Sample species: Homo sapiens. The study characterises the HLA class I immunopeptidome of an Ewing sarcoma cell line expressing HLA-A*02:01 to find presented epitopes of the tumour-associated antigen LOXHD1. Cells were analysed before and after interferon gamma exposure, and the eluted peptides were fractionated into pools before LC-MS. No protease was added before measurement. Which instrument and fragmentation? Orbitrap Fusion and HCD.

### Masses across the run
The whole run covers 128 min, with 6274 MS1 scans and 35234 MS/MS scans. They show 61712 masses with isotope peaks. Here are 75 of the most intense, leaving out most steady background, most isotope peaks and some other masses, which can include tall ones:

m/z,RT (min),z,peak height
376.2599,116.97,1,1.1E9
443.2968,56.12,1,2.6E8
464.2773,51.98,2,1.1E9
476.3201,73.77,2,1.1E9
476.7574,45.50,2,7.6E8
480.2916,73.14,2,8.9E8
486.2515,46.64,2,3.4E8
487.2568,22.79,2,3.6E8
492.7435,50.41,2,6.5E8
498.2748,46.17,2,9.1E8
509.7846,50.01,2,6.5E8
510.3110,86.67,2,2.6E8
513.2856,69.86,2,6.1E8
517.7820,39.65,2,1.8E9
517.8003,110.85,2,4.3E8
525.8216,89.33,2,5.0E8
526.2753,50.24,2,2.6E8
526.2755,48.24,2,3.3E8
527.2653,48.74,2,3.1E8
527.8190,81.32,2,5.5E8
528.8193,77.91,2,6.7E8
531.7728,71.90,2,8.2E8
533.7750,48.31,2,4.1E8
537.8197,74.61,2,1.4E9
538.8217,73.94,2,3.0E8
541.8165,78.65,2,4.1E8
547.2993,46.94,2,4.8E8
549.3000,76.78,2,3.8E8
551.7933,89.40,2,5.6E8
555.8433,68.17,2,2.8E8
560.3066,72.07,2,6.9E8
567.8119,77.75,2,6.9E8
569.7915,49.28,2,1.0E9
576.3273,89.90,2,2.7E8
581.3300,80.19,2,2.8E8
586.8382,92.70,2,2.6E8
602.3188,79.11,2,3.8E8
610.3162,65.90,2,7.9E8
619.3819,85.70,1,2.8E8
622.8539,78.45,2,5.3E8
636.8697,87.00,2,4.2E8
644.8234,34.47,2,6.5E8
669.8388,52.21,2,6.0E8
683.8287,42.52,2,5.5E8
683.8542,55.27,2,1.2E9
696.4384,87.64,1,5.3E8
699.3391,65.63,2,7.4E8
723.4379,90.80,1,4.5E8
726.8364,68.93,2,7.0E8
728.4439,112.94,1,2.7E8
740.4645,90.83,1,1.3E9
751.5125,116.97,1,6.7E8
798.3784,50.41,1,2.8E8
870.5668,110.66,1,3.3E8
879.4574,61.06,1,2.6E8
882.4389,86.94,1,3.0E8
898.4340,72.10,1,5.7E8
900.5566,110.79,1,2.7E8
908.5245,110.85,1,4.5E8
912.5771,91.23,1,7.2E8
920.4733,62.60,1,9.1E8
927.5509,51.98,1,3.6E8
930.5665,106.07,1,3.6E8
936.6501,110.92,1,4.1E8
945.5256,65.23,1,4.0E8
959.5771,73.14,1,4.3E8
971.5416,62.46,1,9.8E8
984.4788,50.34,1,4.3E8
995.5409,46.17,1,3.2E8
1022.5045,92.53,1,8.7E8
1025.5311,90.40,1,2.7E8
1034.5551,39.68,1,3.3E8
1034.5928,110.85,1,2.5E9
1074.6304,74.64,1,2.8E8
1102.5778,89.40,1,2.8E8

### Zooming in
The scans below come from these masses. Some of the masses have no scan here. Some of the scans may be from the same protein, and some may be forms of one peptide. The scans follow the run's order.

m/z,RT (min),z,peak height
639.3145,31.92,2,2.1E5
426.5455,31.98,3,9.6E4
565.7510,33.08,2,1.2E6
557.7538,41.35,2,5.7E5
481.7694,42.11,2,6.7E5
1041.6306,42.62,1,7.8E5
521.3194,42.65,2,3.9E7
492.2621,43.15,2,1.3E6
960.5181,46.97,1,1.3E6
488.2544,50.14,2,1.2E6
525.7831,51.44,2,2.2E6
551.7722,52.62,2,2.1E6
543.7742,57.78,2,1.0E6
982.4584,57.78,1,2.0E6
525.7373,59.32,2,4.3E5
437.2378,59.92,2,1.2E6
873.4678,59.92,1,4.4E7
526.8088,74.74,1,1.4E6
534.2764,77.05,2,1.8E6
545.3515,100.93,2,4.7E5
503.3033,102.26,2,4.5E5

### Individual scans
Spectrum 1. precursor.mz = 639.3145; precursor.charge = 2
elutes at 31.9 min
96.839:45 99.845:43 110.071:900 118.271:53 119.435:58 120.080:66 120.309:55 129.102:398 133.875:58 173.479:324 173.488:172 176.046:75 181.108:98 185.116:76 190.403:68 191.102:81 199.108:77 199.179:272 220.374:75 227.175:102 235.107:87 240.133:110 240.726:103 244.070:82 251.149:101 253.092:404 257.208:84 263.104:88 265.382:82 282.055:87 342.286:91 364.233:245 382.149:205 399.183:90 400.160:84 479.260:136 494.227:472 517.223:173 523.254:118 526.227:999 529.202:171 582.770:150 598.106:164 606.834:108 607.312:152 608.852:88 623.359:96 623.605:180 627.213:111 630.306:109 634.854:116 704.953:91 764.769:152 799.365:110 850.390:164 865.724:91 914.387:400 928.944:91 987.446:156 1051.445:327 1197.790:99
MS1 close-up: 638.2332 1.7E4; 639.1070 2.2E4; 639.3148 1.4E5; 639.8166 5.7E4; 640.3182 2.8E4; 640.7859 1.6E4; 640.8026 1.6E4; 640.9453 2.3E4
Putative peptide: IIHDFEKGM(+15.99)TA
Probability correct: 99%
Fragment matches:
96.839:45(?) 99.845:43(?) 110.071:900(imm. H) 118.271:53(?) 119.435:58(?) 120.080:66(imm. F) 120.309:55(?) 129.102:398(?) 133.875:58(?) 173.479:324(?) 173.488:172(?) 176.046:75(?) 181.108:98(?) 185.116:76(?) 190.403:68(?) 191.102:81(y2) 199.108:77(?) 199.179:272(a2) 220.374:75(?) 227.175:102(b2) 235.107:87(int. DF-CO) 240.133:110(?) 240.726:103(?) 244.070:82(?) 251.149:101(int. IH) 253.092:404(int. HD) 257.208:84(?) 263.104:88(int. DF) 265.382:82(?) 282.055:87(?) 342.286:91(?) 364.233:245(b3) 382.149:205(?) 399.183:90(?) 400.160:84(int. HDF) 479.260:136(b4) 494.227:472(y9-CH4SO 2+) 517.223:173(y9-H2O 2+) 523.254:118(y5) 526.227:999(y9 2+) 529.202:171(int. HDFE) 582.770:150(y10 2+) 598.106:164(?) 606.834:108(?) 607.312:152(p-CH4SO 2+) 608.852:88(?) 623.359:96(?) 623.605:180(?) 627.213:111(?) 630.306:109(p-H2O 2+) 634.854:116(?) 704.953:91(?) 764.769:152(?) 799.365:110(y7) 850.390:164(y8-CH4SO) 865.724:91(?) 914.387:400(y8) 928.944:91(?) 987.446:156(y9-CH4SO) 1051.445:327(y9) 1197.790:99(?)

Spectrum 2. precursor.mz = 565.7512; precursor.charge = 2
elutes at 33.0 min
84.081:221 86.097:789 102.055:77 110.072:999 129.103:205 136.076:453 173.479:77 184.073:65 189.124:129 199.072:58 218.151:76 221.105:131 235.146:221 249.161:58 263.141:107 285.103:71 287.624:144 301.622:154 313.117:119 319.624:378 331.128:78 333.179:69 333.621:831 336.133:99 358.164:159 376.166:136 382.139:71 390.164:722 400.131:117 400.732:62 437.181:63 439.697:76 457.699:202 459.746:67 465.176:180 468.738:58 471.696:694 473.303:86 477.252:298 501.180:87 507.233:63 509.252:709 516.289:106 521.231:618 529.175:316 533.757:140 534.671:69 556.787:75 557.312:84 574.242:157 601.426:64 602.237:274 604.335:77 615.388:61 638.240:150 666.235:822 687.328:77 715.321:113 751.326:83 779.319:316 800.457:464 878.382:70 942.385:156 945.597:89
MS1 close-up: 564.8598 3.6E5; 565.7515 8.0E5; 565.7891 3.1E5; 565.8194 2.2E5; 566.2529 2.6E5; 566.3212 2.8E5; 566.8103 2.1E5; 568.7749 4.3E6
Putative peptide: HM(+15.99)DEHLYVA
Probability correct: 99%
Fragment matches:
84.081:221(?) 86.097:789(imm. L/I) 102.055:77(imm. E) 110.072:999(imm. H) 129.103:205(?) 136.076:453(imm. Y) 173.479:77(?) 184.073:65(?) 189.124:129(y2) 199.072:58(?) 218.151:76(?) 221.105:131(b2-CH4SO) 235.146:221(int. YV-CO) 249.161:58(?) 263.141:107(int. YV) 285.103:71(b2) 287.624:144(?) 301.622:154(?) 313.117:119(?) 319.624:378(?) 331.128:78(?) 333.179:69(?) 333.621:831(b5 2+) 336.133:99(b3-CH4SO) 358.164:159(?) 376.166:136(?) 382.139:71(int. DEH) 390.164:722(b6 2+) 400.131:117(b3) 400.732:62(?) 437.181:63(?) 439.697:76(?) 457.699:202(?) 459.746:67(?) 465.176:180(b4-CH4SO) 468.738:58(?) 471.696:694(b7 2+) 473.303:86(?) 477.252:298(?) 501.180:87(a4) 507.233:63(?) 509.252:709(?) 516.289:106(?) 521.231:618(b8 2+) 529.175:316(b4) 533.757:140(p-CH4SO 2+) 534.671:69(?) 556.787:75(?) 557.312:84(?) 574.242:157(?) 601.426:64(?) 602.237:274(b5-CH4SO) 604.335:77(?) 615.388:61(?) 638.240:150(a5) 666.235:822(b5) 687.328:77(?) 715.321:113(b6-CH4SO) 751.326:83(a6) 779.319:316(b6) 800.457:464(?) 878.382:70(b7-CH4SO) 942.385:156(b7) 945.597:89(?)

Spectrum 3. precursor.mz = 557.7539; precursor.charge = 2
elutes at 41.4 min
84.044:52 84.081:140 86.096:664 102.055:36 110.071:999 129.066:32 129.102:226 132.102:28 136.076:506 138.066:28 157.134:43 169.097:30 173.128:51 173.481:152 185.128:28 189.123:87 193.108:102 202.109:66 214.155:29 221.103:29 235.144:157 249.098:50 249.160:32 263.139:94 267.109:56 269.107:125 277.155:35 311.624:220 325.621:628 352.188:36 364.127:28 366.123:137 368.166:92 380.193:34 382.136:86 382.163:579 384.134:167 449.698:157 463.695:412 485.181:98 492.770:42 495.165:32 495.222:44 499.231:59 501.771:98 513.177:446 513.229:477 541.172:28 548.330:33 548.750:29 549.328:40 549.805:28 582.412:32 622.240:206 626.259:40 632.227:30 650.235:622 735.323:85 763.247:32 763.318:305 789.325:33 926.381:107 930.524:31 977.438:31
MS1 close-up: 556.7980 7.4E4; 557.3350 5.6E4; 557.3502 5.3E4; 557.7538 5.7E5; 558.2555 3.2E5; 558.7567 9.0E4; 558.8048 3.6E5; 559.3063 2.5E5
Compared with scan 2, this peptide measures about 15.99 Da lighter. Recurring here: that scan's y2. Shifted by that mass, divided by the ion's charge: that scan's b2 to 269.107, b3 to 384.134, b4 to 513.177, b5 to 650.235, b5 2+ to 325.621.
Putative peptide: HMDEHLYVA
Probability correct: 99%
Fragment matches:
84.044:52(imm. E-H2O) 84.081:140(?) 86.096:664(imm. L/I) 102.055:36(imm. E) 110.071:999(imm. H) 129.066:32(?) 129.102:226(?) 132.102:28(?) 136.076:506(imm. Y) 138.066:28(?) 157.134:43(?) 169.097:30(?) 173.128:51(?) 173.481:152(?) 185.128:28(?) 189.123:87(y2) 193.108:102(?) 202.109:66(?) 214.155:29(?) 221.103:29(?) 235.144:157(int. YV-CO) 249.098:50(int. EH-H2O) 249.160:32(int. LY-CO) 263.139:94(int. YV) 267.109:56(int. EH) 269.107:125(b2) 277.155:35(int. LY) 311.624:220(?) 325.621:628(b5 2+) 352.188:36(y3) 364.127:28(int. DEH-H2O) 366.123:137(b3-H2O) 368.166:92(?) 380.193:34(int. EHL) 382.136:86(int. DEH) 382.163:579(b6 2+) 384.134:167(b3) 449.698:157(?) 463.695:412(b7 2+) 485.181:98(a4) 492.770:42(?) 495.165:32(b4-H2O) 495.222:44(int. DEHL) 499.231:59(?) 501.771:98(?) 513.177:446(b4) 513.229:477(b8 2+) 541.172:28(?) 548.330:33(?) 548.750:29(p-H2O 2+) 549.328:40(?) 549.805:28(?) 582.412:32(?) 622.240:206(a5) 626.259:40(?) 632.227:30(b5-H2O) 650.235:622(b5) 735.323:85(a6) 763.247:32(?) 763.318:305(b6) 789.325:33(?) 926.381:107(b7) 930.524:31(?) 977.438:31(y8)

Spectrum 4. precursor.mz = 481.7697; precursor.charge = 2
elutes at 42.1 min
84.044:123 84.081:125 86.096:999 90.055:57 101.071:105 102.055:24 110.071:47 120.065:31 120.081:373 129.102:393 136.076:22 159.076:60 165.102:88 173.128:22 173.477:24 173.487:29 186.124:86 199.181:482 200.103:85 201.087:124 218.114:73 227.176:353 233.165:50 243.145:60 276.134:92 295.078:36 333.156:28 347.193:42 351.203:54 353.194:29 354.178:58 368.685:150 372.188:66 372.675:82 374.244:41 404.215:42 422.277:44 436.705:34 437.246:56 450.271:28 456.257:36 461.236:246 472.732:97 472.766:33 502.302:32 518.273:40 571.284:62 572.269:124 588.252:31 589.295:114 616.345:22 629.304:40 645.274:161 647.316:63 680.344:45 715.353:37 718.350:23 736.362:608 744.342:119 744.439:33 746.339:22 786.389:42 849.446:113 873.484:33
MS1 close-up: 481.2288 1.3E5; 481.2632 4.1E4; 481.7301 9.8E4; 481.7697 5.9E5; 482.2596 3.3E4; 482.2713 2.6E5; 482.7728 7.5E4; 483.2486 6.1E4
Putative peptide: ILFQGGKEA
Probability correct: 99%
Fragment matches:
84.044:123(imm. E-H2O) 84.081:125(imm. K-NH3) 86.096:999(imm. L/I) 90.055:57(y1) 101.071:105(imm. Q) 102.055:24(imm. E) 110.071:47(?) 120.065:31(?) 120.081:373(imm. F) 129.102:393(?) 136.076:22(?) 159.076:60(?) 165.102:88(?) 173.128:22(?) 173.477:24(?) 173.487:29(?) 186.124:86(int. GK) 199.181:482(a2) 200.103:85(?) 201.087:124(y2-H2O) 218.114:73(?) 227.176:353(b2) 233.165:50(?) 243.145:60(int. GGK) 276.134:92(int. FQ) 295.078:36(?) 333.156:28(int. FQG) 347.193:42(y3) 351.203:54(?) 353.194:29(?) 354.178:58(?) 368.685:150(y7 2+) 372.188:66(int. GGKE) 372.675:82(?) 374.244:41(b3) 404.215:42(y4) 422.277:44(?) 436.705:34(?) 437.246:56(b8 2+) 450.271:28(?) 456.257:36(?) 461.236:246(y5) 472.732:97(?) 472.766:33(p-H2O 2+) 502.302:32(b4) 518.273:40(?) 571.284:62(y6-H2O) 572.269:124(y6-NH3) 588.252:31(?) 589.295:114(y6) 616.345:22(b6) 629.304:40(?) 645.274:161(?) 647.316:63(?) 680.344:45(?) 715.353:37(?) 718.350:23(y7-H2O) 736.362:608(y7) 744.342:119(?) 744.439:33(b7) 746.339:22(?) 786.389:42(?) 849.446:113(y8) 873.484:33(b8)

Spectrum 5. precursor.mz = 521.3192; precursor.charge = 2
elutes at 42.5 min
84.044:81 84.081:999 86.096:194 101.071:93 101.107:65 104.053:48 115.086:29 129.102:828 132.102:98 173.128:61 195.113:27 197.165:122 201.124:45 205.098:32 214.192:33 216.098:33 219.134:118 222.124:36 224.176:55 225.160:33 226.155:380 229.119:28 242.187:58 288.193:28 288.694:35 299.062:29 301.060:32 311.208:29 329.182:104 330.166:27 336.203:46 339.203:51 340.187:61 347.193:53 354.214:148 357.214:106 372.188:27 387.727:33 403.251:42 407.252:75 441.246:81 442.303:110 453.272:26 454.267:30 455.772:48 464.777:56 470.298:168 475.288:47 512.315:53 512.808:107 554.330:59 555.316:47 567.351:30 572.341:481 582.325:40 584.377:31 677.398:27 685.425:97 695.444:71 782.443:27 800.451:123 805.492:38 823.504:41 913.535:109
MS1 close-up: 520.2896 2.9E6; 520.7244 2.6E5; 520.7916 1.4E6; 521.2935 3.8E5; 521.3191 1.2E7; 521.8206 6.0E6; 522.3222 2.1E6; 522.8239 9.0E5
Putative peptide: KLDIPKQSI
Probability correct: 99%
Fragment matches:
84.044:81(imm. Q-NH3) 84.081:999(imm. K-NH3) 86.096:194(imm. L/I) 101.071:93(imm. Q) 101.107:65(a1) 104.053:48(?) 115.086:29(?) 129.102:828(?) 132.102:98(y1) 173.128:61(?) 195.113:27(?) 197.165:122(?) 201.124:45(y2-H2O) 205.098:32(?) 214.192:33(a2) 216.098:33(int. QS) 219.134:118(y2) 222.124:36(?) 224.176:55(b2-H2O) 225.160:33(b2-NH3) 226.155:380(int. PK) 229.119:28(int. LD) 242.187:58(b2) 288.193:28(?) 288.694:35(?) 299.062:29(?) 301.060:32(?) 311.208:29(?) 329.182:104(y3-H2O) 330.166:27(y3-NH3) 336.203:46(?) 339.203:51(b3-H2O) 340.187:61(b3-NH3) 347.193:53(y3) 354.214:148(int. PKQ) 357.214:106(b3) 372.188:27(?) 387.727:33(?) 403.251:42(b7-H2O 2+) 407.252:75(?) 441.246:81(int. PKQS) 442.303:110(a4) 453.272:26(b4-NH3) 454.267:30(int. DIPK) 455.772:48(b8 2+) 464.777:56(?) 470.298:168(b4) 475.288:47(y4) 512.315:53(p-H2O 2+) 512.808:107(p-NH3 2+) 554.330:59(y5-H2O) 555.316:47(y5-NH3) 567.351:30(b5) 572.341:481(y5) 582.325:40(?) 584.377:31(?) 677.398:27(?) 685.425:97(y6) 695.444:71(b6) 782.443:27(y7-H2O) 800.451:123(y7) 805.492:38(b7-H2O) 823.504:41(b7) 913.535:109(y8)

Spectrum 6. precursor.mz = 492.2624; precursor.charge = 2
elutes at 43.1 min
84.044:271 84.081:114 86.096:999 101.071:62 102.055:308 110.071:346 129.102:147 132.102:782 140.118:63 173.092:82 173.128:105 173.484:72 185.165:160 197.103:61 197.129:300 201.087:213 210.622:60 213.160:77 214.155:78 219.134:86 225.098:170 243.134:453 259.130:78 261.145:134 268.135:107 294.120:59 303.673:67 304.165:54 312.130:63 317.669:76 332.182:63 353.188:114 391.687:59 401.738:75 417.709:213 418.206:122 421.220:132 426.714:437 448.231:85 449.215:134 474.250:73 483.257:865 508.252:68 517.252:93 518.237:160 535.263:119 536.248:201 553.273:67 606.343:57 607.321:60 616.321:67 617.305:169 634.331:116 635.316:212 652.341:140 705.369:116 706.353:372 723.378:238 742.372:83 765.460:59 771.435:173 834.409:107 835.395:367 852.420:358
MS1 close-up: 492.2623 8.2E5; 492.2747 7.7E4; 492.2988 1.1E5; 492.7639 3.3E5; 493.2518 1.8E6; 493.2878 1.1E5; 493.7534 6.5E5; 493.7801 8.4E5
Putative peptide: QLSHSVAEL
Probability correct: 99%
Fragment matches:
84.044:271(imm. E-H2O) 84.081:114(?) 86.096:999(imm. L/I) 101.071:62(a1) 102.055:308(imm. E) 110.071:346(imm. H) 129.102:147(?) 132.102:782(y1) 140.118:63(?) 173.092:82(int. AE-CO) 173.128:105(?) 173.484:72(?) 185.165:160(?) 197.103:61(int. SH-CO) 197.129:300(?) 201.087:213(int. AE) 210.622:60(?) 213.160:77(?) 214.155:78(a2) 219.134:86(?) 225.098:170(int. SH) 243.134:453(y2-H2O) 259.130:78(?) 261.145:134(y2) 268.135:107(b5-H2O 2+) 294.120:59(int. SHS-H2O) 303.673:67(?) 304.165:54(?) 312.130:63(int. SHS) 317.669:76(b6-H2O 2+) 332.182:63(y3) 353.188:114(b7-H2O 2+) 391.687:59(?) 401.738:75(?) 417.709:213(b8-H2O 2+) 418.206:122(?) 421.220:132(?) 426.714:437(b8 2+) 448.231:85(b4-H2O) 449.215:134(b4-NH3) 474.250:73(?) 483.257:865(p-H2O 2+) 508.252:68(?) 517.252:93(?) 518.237:160(?) 535.263:119(b5-H2O) 536.248:201(b5-NH3) 553.273:67(b5) 606.343:57(?) 607.321:60(?) 616.321:67(?) 617.305:169(?) 634.331:116(b6-H2O) 635.316:212(b6-NH3) 652.341:140(b6) 705.369:116(b7-H2O) 706.353:372(b7-NH3) 723.378:238(b7) 742.372:83(y7) 765.460:59(?) 771.435:173(?) 834.409:107(b8-H2O) 835.395:367(b8-NH3) 852.420:358(b8)

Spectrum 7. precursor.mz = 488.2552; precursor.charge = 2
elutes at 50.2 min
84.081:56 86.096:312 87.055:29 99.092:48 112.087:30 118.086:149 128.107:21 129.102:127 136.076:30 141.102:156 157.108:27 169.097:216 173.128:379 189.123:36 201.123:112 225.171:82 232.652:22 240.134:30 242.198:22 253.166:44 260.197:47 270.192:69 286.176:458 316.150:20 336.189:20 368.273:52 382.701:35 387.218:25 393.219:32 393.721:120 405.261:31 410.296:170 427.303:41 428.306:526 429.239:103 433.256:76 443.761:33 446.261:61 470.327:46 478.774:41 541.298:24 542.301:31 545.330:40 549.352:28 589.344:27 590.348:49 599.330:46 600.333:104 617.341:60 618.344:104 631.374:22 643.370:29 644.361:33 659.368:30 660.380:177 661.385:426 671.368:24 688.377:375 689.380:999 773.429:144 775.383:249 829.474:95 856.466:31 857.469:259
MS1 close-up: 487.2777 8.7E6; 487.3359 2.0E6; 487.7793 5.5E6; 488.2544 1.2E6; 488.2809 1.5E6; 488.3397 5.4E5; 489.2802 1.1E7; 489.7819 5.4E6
Putative peptide: SLDDVGEKL
Probability correct: 75%
Other contenders: TVDDVEKLG (confidence 20%)
The fragments do not clearly separate these candidates.
Fragment matches for the leading candidate:
84.081:56(imm. K-NH3) 86.096:312(imm. L/I) 87.055:29(?) 99.092:48(?) 112.087:30(?) 118.086:149(?) 128.107:21(?) 129.102:127(?) 136.076:30(?) 141.102:156(?) 157.108:27(?) 169.097:216(?) 173.128:379(a2) 189.123:36(?) 201.123:112(b2) 225.171:82(?) 232.652:22(?) 240.134:30(?) 242.198:22(?) 253.166:44(?) 260.197:47(y2) 270.192:69(?) 286.176:458(?) 316.150:20(b3) 336.189:20(?) 368.273:52(?) 382.701:35(?) 387.218:25(?) 393.219:32(?) 393.721:120(?) 405.261:31(?) 410.296:170(?) 427.303:41(?) 428.306:526(?) 429.239:103(y4-NH3) 433.256:76(?) 443.761:33(?) 446.261:61(y4) 470.327:46(?) 478.774:41(?) 541.298:24(?) 542.301:31(?) 545.330:40(y5) 549.352:28(?) 589.344:27(?) 590.348:49(?) 599.330:46(?) 600.333:104(?) 617.341:60(?) 618.344:104(?) 631.374:22(?) 643.370:29(?) 644.361:33(?) 659.368:30(?) 660.380:177(?) 661.385:426(?) 671.368:24(?) 688.377:375(?) 689.380:999(?) 773.429:144(?) 775.383:249(y7) 829.474:95(?) 856.466:31(?) 857.469:259(?)

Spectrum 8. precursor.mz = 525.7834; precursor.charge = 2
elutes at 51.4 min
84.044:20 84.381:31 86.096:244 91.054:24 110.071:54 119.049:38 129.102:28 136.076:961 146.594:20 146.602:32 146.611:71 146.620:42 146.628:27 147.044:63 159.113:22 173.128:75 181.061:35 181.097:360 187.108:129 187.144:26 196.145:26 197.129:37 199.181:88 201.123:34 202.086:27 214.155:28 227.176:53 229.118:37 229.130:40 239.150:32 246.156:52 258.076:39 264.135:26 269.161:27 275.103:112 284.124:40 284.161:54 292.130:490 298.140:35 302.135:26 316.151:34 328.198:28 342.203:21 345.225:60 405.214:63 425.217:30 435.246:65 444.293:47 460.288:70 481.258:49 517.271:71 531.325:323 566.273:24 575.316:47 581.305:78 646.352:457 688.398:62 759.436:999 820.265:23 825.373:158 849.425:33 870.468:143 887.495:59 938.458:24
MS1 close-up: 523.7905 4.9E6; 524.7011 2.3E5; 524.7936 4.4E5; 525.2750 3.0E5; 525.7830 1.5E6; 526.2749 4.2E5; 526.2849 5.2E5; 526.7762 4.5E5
Putative peptide: YQIDSVVRA
Probability correct: 99%
Fragment matches:
84.044:20(imm. Q-NH3) 84.381:31(?) 86.096:244(imm. L/I) 91.054:24(?) 110.071:54(?) 119.049:38(?) 129.102:28(?) 136.076:961(imm. Y) 146.594:20(?) 146.602:32(?) 146.611:71(?) 146.620:42(?) 146.628:27(?) 147.044:63(?) 159.113:22(int. SV-CO) 173.128:75(?) 181.061:35(?) 181.097:360(?) 187.108:129(int. SV) 187.144:26(?) 196.145:26(?) 197.129:37(?) 199.181:88(?) 201.123:34(int. ID-CO) 202.086:27(?) 214.155:28(?) 227.176:53(?) 229.118:37(int. ID) 229.130:40(y2-NH3) 239.150:32(?) 246.156:52(y2) 258.076:39(?) 264.135:26(a2) 269.161:27(?) 275.103:112(b2-NH3) 284.124:40(int. DSV-H2O) 284.161:54(?) 292.130:490(b2) 298.140:35(int. IDS-H2O) 302.135:26(int. DSV) 316.151:34(int. IDS) 328.198:28(y3-NH3) 342.203:21(?) 345.225:60(y3) 405.214:63(b3) 425.217:30(?) 435.246:65(y8-H2O 2+) 444.293:47(y4) 460.288:70(?) 481.258:49(b8 2+) 517.271:71(p-NH3 2+) 531.325:323(y5) 566.273:24(?) 575.316:47(?) 581.305:78(?) 646.352:457(y6) 688.398:62(?) 759.436:999(y7) 820.265:23(?) 825.373:158(?) 849.425:33(?) 870.468:143(y8-NH3) 887.495:59(y8) 938.458:24(?)
Probably co-isolated: LLDEPTNHL, charge 2, m/z 526.27; its peaks: b2 227.176, y2 269.161, b3 342.203, y5 581.305, y7 825.373, y8 938.458

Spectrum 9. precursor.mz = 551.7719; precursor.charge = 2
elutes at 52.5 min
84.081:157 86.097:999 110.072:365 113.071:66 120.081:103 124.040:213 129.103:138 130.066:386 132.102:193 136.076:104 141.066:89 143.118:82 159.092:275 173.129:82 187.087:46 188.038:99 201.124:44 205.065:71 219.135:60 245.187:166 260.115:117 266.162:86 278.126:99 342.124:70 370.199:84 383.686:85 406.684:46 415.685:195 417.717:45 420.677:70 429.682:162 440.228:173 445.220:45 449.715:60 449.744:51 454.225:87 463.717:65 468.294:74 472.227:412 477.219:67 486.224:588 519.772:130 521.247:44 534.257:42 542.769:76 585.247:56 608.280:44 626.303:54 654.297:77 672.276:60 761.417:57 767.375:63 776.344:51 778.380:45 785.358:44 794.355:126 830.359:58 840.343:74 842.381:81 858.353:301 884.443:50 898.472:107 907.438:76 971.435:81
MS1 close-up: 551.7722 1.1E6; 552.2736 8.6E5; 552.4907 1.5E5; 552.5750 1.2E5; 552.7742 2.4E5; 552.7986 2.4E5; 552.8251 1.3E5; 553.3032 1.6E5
Putative peptide: GM(+15.99)HKDSWLL
Probability correct: 99%
Fragment matches:
84.081:157(imm. K-NH3) 86.097:999(imm. L/I) 110.072:365(imm. H) 113.071:66(?) 120.081:103(?) 124.040:213(?) 129.103:138(?) 130.066:386(?) 132.102:193(y1) 136.076:104(?) 141.066:89(b2-CH4SO) 143.118:82(?) 159.092:275(imm. W) 173.129:82(?) 187.087:46(?) 188.038:99(?) 201.124:44(?) 205.065:71(b2) 219.135:60(?) 245.187:166(y2) 260.115:117(?) 266.162:86(int. HK) 278.126:99(b3-CH4SO) 342.124:70(b3) 370.199:84(?) 383.686:85(?) 406.684:46(?) 415.685:195(?) 417.717:45(?) 420.677:70(b7-H2O 2+) 429.682:162(b7 2+) 440.228:173(?) 445.220:45(?) 449.715:60(?) 449.744:51(y7 2+) 454.225:87(?) 463.717:65(?) 468.294:74(?) 472.227:412(?) 477.219:67(b8-H2O 2+) 486.224:588(b8 2+) 519.772:130(p-CH4SO 2+) 521.247:44(b5-CH4SO) 534.257:42(?) 542.769:76(p-H2O 2+) 585.247:56(b5) 608.280:44(b6-CH4SO) 626.303:54(?) 654.297:77(?) 672.276:60(b6) 761.417:57(y6) 767.375:63(?) 776.344:51(?) 778.380:45(?) 785.358:44(?) 794.355:126(b7-CH4SO) 830.359:58(a7) 840.343:74(b7-H2O) 842.381:81(?) 858.353:301(b7) 884.443:50(?) 898.472:107(y7) 907.438:76(b8-CH4SO) 971.435:81(b8)

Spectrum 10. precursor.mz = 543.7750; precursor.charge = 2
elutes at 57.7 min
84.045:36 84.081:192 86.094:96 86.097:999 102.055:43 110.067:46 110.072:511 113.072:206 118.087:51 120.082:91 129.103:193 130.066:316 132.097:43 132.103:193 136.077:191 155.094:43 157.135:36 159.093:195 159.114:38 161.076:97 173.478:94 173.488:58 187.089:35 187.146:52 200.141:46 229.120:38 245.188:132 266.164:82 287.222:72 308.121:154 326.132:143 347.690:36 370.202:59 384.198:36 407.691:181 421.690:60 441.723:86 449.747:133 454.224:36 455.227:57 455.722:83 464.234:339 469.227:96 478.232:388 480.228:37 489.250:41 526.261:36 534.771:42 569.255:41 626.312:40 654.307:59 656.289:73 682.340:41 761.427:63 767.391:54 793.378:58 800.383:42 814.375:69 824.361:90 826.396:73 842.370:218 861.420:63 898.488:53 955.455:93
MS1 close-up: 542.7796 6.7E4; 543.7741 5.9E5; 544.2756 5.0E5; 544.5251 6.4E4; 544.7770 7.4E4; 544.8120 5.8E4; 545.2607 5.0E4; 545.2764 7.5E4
Relative to scan 9, the neutral mass is about 15.99 Da lighter. The peaks in common include that scan's y1, y2, y6, y7 and y7 2+. Moved by the same mass, divided by the ion's charge: that scan's b3 to 326.132, b5 to 569.255, b6 to 656.289, b7 to 842.370, b7 2+ to 421.690.
Putative peptide: GMHKDSWLL
Probability correct: 99%
Fragment matches:
84.045:36(?) 84.081:192(imm. K-NH3) 86.094:96(?) 86.097:999(imm. L/I) 102.055:43(?) 110.067:46(?) 110.072:511(imm. H) 113.072:206(?) 118.087:51(?) 120.082:91(?) 129.103:193(?) 130.066:316(?) 132.097:43(?) 132.103:193(y1) 136.077:191(?) 155.094:43(?) 157.135:36(?) 159.093:195(imm. W) 159.114:38(?) 161.076:97(a2) 173.478:94(?) 173.488:58(?) 187.089:35(?) 187.146:52(?) 200.141:46(?) 229.120:38(?) 245.188:132(y2) 266.164:82(int. HK) 287.222:72(?) 308.121:154(b3-H2O) 326.132:143(b3) 347.690:36(?) 370.202:59(?) 384.198:36(?) 407.691:181(?) 421.690:60(b7 2+) 441.723:86(?) 449.747:133(y7 2+) 454.224:36(b4) 455.227:57(?) 455.722:83(?) 464.234:339(?) 469.227:96(b8-H2O 2+) 478.232:388(b8 2+) 480.228:37(?) 489.250:41(?) 526.261:36(?) 534.771:42(p-H2O 2+) 569.255:41(b5) 626.312:40(?) 654.307:59(?) 656.289:73(b6) 682.340:41(?) 761.427:63(y6) 767.391:54(?) 793.378:58(?) 800.383:42(?) 814.375:69(a7) 824.361:90(b7-H2O) 826.396:73(?) 842.370:218(b7) 861.420:63(?) 898.488:53(y7) 955.455:93(b8)

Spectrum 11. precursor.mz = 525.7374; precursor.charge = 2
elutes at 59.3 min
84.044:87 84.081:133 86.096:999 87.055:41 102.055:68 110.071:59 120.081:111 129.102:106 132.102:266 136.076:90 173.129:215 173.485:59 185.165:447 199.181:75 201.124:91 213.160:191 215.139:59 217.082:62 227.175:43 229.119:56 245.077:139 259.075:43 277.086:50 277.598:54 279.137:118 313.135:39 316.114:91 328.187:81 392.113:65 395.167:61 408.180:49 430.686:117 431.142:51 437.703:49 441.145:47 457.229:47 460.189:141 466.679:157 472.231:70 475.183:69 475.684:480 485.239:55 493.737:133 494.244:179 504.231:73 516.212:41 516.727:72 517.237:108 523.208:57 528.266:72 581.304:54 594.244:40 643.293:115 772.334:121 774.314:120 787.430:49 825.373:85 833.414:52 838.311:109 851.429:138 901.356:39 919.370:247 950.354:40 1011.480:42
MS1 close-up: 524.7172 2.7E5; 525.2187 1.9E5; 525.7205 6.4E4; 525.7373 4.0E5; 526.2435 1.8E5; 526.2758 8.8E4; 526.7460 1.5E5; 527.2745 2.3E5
Putative peptide: VLDEADEM(+15.99)L
Probability correct: 99%
Fragment matches:
84.044:87(imm. E-H2O) 84.081:133(?) 86.096:999(imm. L/I) 87.055:41(?) 102.055:68(imm. E) 110.071:59(?) 120.081:111(?) 129.102:106(?) 132.102:266(y1) 136.076:90(?) 173.129:215(?) 173.485:59(?) 185.165:447(a2) 199.181:75(?) 201.124:91(int. LD-CO) 213.160:191(b2) 215.139:59(y2-CH4SO) 217.082:62(int. DE-CO) 227.175:43(?) 229.119:56(int. LD) 245.077:139(int. DE) 259.075:43(int. EM(+15.99)-H2O) 277.086:50(int. EM(+15.99)) 277.598:54(?) 279.137:118(y2) 313.135:39(?) 316.114:91(int. DEA) 328.187:81(b3) 392.113:65(int. DEM(+15.99)) 395.167:61(?) 408.180:49(y3) 430.686:117(?) 431.142:51(int. DEAD) 437.703:49(?) 441.145:47(?) 457.229:47(b4) 460.189:141(?) 466.679:157(?) 472.231:70(?) 475.183:69(?) 475.684:480(?) 485.239:55(?) 493.737:133(p-CH4SO 2+) 494.244:179(?) 504.231:73(?) 516.212:41(?) 516.727:72(p-H2O 2+) 517.237:108(?) 523.208:57(y4) 528.266:72(b5) 581.304:54(?) 594.244:40(y5) 643.293:115(b6) 772.334:121(b7) 774.314:120(y7-CH4SO) 787.430:49(?) 825.373:85(?) 833.414:52(?) 838.311:109(y7) 851.429:138(?) 901.356:39(b8-H2O) 919.370:247(b8) 950.354:40(?) 1011.480:42(?)

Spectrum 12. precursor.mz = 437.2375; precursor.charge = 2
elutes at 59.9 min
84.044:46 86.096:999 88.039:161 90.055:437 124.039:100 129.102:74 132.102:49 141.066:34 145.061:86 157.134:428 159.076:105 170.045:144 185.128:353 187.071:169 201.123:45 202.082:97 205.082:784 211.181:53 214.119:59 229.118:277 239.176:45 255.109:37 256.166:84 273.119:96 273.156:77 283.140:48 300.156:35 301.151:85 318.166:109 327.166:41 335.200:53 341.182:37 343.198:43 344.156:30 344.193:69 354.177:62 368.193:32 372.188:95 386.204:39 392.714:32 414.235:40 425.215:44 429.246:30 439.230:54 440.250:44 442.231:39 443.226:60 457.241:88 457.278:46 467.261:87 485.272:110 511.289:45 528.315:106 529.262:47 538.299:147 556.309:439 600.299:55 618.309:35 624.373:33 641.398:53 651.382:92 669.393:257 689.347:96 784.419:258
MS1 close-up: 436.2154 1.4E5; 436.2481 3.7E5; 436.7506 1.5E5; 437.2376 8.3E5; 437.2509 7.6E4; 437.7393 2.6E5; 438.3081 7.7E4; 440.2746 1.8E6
Putative peptide: ALASGGVLDA
Probability correct: 99%
Fragment matches:
84.044:46(?) 86.096:999(imm. L/I) 88.039:161(imm. D) 90.055:437(y1) 124.039:100(?) 129.102:74(?) 132.102:49(?) 141.066:34(int. AS-H2O) 145.061:86(int. SG) 157.134:428(a2) 159.076:105(int. AS) 170.045:144(?) 185.128:353(b2) 187.071:169(y2-H2O) 201.123:45(int. LD-CO) 202.082:97(int. SGG) 205.082:784(y2) 211.181:53(?) 214.119:59(int. GGV) 229.118:277(int. LD) 239.176:45(?) 255.109:37(?) 256.166:84(b3) 273.119:96(int. ASGG) 273.156:77(?) 283.140:48(?) 300.156:35(y3-H2O) 301.151:85(int. SGGV) 318.166:109(y3) 327.166:41(?) 335.200:53(?) 341.182:37(?) 343.198:43(b4) 344.156:30(?) 344.193:69(?) 354.177:62(?) 368.193:32(?) 372.188:95(?) 386.204:39(?) 392.714:32(?) 414.235:40(?) 425.215:44(?) 429.246:30(a6) 439.230:54(b6-H2O) 440.250:44(?) 442.231:39(?) 443.226:60(?) 457.241:88(b6) 457.278:46(?) 467.261:87(?) 485.272:110(?) 511.289:45(?) 528.315:106(a7) 529.262:47(?) 538.299:147(b7-H2O) 556.309:439(b7) 600.299:55(y7-H2O) 618.309:35(y7) 624.373:33(?) 641.398:53(a8) 651.382:92(b8-H2O) 669.393:257(b8) 689.347:96(y8) 784.419:258(b9)

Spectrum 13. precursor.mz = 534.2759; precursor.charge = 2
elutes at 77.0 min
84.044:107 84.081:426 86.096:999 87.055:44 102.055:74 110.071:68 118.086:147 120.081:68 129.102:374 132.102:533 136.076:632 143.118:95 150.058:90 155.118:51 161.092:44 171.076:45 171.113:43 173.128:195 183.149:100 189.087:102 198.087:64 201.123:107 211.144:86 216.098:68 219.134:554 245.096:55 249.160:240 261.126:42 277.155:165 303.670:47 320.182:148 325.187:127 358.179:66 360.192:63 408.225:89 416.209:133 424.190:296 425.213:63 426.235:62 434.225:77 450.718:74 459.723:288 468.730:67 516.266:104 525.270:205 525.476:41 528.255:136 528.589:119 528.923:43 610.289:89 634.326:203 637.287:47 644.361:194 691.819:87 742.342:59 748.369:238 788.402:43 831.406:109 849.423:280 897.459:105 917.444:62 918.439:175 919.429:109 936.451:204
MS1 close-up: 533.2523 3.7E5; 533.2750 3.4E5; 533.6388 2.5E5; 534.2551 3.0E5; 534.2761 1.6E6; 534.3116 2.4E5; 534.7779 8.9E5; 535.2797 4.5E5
Putative peptide: YLM(+15.99)PLNTSI
Probability correct: 99%
Fragment matches:
84.044:107(?) 84.081:426(?) 86.096:999(imm. L/I) 87.055:44(imm. N) 102.055:74(?) 110.071:68(?) 118.086:147(?) 120.081:68(?) 129.102:374(?) 132.102:533(y1) 136.076:632(imm. Y) 143.118:95(?) 150.058:90(?) 155.118:51(?) 161.092:44(int. TS-CO) 171.076:45(int. TS-H2O) 171.113:43(?) 173.128:195(?) 183.149:100(int. PL-CO) 189.087:102(int. TS) 198.087:64(int. NT-H2O) 201.123:107(y2-H2O) 211.144:86(int. PL) 216.098:68(int. NT) 219.134:554(y2) 245.096:55(int. M(+15.99)P) 249.160:240(a2) 261.126:42(int. LM(+15.99)) 277.155:165(b2) 303.670:47(?) 320.182:148(y3) 325.187:127(int. PLN) 358.179:66(int. LM(+15.99)P) 360.192:63(b3-CH4SO) 408.225:89(?) 416.209:133(?) 424.190:296(b3) 425.213:63(?) 426.235:62(int. PLNT) 434.225:77(y4) 450.718:74(?) 459.723:288(?) 468.730:67(?) 516.266:104(?) 525.270:205(p-H2O 2+) 525.476:41(?) 528.255:136(?) 528.589:119(?) 528.923:43(?) 610.289:89(?) 634.326:203(b5) 637.287:47(?) 644.361:194(y6) 691.819:87(?) 742.342:59(?) 748.369:238(b6) 788.402:43(?) 831.406:109(b7-H2O) 849.423:280(b7) 897.459:105(?) 917.444:62(?) 918.439:175(b8-H2O) 919.429:109(b8-NH3) 936.451:204(b8)

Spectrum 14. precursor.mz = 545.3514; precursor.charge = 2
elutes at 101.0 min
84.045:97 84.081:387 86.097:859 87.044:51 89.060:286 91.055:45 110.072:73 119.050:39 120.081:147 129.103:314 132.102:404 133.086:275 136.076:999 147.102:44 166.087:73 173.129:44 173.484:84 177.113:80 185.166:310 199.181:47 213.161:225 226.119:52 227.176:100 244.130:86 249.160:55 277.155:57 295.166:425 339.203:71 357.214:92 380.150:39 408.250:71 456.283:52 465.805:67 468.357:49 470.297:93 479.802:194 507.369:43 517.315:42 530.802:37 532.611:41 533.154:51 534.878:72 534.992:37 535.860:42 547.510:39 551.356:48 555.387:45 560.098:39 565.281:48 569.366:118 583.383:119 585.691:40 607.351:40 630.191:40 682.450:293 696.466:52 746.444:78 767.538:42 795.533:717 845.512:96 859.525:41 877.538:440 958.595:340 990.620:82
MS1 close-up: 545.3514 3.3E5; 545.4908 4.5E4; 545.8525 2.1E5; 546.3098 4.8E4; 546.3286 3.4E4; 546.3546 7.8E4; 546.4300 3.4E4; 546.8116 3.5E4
Putative peptide: VLDKLLLYL
Probability correct: 99%
Fragment matches:
84.045:97(?) 84.081:387(imm. K-NH3) 86.097:859(imm. L/I) 87.044:51(?) 89.060:286(?) 91.055:45(?) 110.072:73(?) 119.050:39(?) 120.081:147(?) 129.103:314(?) 132.102:404(y1) 133.086:275(?) 136.076:999(imm. Y) 147.102:44(?) 166.087:73(?) 173.129:44(?) 173.484:84(?) 177.113:80(?) 185.166:310(a2) 199.181:47(int. LL-CO) 213.161:225(b2) 226.119:52(?) 227.176:100(int. LL) 244.130:86(int. DK) 249.160:55(?) 277.155:57(y2-H2O) 295.166:425(y2) 339.203:71(?) 357.214:92(int. LDK) 380.150:39(?) 408.250:71(y3) 456.283:52(b4) 465.805:67(?) 468.357:49(int. KLLL) 470.297:93(int. LDKL) 479.802:194(b8 2+) 507.369:43(?) 517.315:42(?) 530.802:37(?) 532.611:41(?) 533.154:51(?) 534.878:72(?) 534.992:37(?) 535.860:42(?) 547.510:39(?) 551.356:48(b5-H2O) 555.387:45(?) 560.098:39(?) 565.281:48(?) 569.366:118(b5) 583.383:119(?) 585.691:40(?) 607.351:40(?) 630.191:40(?) 682.450:293(b6) 696.466:52(?) 746.444:78(?) 767.538:42(a7) 795.533:717(b7) 845.512:96(?) 859.525:41(y7-H2O) 877.538:440(y7) 958.595:340(b8) 990.620:82(y8)

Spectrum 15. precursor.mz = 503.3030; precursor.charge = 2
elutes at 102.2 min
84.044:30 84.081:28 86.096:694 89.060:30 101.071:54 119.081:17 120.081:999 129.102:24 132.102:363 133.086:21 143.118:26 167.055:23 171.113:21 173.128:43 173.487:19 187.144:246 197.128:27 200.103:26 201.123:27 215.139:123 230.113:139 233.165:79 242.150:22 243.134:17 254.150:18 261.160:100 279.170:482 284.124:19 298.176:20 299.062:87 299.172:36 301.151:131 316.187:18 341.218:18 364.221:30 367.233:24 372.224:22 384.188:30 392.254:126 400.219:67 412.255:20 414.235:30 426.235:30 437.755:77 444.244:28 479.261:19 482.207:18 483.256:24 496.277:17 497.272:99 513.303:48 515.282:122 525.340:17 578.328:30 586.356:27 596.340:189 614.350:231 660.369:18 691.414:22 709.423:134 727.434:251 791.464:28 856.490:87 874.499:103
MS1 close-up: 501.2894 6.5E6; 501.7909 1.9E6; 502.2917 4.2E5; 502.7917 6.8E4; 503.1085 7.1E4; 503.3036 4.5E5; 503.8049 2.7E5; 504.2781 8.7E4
Putative peptide: TITQAVIFI
Probability correct: 50%
Other contenders: TITQAVIFL (confidence 50%)
I/L variants: identical fragment masses.
Fragment matches for the leading candidate:
84.044:30(imm. Q-NH3) 84.081:28(?) 86.096:694(imm. L/I) 89.060:30(?) 101.071:54(imm. Q) 119.081:17(?) 120.081:999(imm. F) 129.102:24(?) 132.102:363(y1) 133.086:21(?) 143.118:26(int. AV-CO) 167.055:23(?) 171.113:21(int. AV) 173.128:43(?) 173.487:19(?) 187.144:246(a2) 197.128:27(b2-H2O) 200.103:26(int. QA) 201.123:27(?) 215.139:123(b2) 230.113:139(int. TQ) 233.165:79(?) 242.150:22(?) 243.134:17(?) 254.150:18(?) 261.160:100(y2-H2O) 279.170:482(y2) 284.124:19(?) 298.176:20(b3-H2O) 299.062:87(?) 299.172:36(int. QAV) 301.151:131(int. TQA) 316.187:18(b3) 341.218:18(?) 364.221:30(?) 367.233:24(?) 372.224:22(?) 384.188:30(?) 392.254:126(y3) 400.219:67(int. TQAV) 412.255:20(int. QAVI) 414.235:30(int. ITQA) 426.235:30(b4-H2O) 437.755:77(?) 444.244:28(b4) 479.261:19(?) 482.207:18(?) 483.256:24(?) 496.277:17(?) 497.272:99(b5-H2O) 513.303:48(?) 515.282:122(b5) 525.340:17(?) 578.328:30(?) 586.356:27(a6) 596.340:189(b6-H2O) 614.350:231(b6) 660.369:18(?) 691.414:22(?) 709.423:134(b7-H2O) 727.434:251(b7) 791.464:28(y7) 856.490:87(b8-H2O) 874.499:103(b8)

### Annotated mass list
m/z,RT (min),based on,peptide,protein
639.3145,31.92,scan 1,IIHDFEKGM(+15.99)TA,ITM2A
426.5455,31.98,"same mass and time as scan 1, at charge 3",IIHDFEKGM(+15.99)TA,ITM2A
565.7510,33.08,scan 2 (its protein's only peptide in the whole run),HM(+15.99)DEHLYVA,CRNKL1 (rests on one peptide)
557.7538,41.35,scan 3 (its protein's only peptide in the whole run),HMDEHLYVA,CRNKL1 (rests on one peptide)
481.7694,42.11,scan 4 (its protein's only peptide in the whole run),ILFQGGKEA,TMX2 (rests on one peptide)
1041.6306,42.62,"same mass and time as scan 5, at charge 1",KLDIPKQSI,ARPC1A
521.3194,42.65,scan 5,KLDIPKQSI,ARPC1A
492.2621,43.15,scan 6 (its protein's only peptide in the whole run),QLSHSVAEL,GSE1 (rests on one peptide)
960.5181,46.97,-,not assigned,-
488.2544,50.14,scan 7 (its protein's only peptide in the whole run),SLDDVGEKL (uncertain),"ZNF711, if the peptide is right (rests on one peptide)"
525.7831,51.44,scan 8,YQIDSVVRA,KEAP1
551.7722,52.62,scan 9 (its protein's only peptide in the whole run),GM(+15.99)HKDSWLL,HARBI1 (rests on one peptide)
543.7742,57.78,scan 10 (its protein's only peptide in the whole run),GMHKDSWLL,HARBI1 (rests on one peptide)
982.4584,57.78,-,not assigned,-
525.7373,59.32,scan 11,VLDEADEM(+15.99)L,EIF4A1 (or a close relative)
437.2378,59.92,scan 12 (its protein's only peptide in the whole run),ALASGGVLDA,B4GAT1 (rests on one peptide)
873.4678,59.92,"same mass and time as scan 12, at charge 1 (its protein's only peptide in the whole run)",ALASGGVLDA,B4GAT1 (rests on one peptide)
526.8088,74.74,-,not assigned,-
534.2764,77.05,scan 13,YLM(+15.99)PLNTSI,ITM2A
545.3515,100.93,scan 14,VLDKLLLYL,SRRT
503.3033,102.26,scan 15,TITQAVIFI (I or L uncertain),EIF4A1 (or a close relative)

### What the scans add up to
- Scans 1 and 13: 2 peptides of Integral membrane protein 2A (ITM2A, O43736). These scans cover residues 141-151 and 161-169 of its 263 residues.
- Scans 11 and 15: 2 peptides of Eukaryotic initiation factor 4A-I (EIF4A1, P60842). These scans cover residues 180-188 and 271-279 of its 406 residues. Each could also come from a close relative.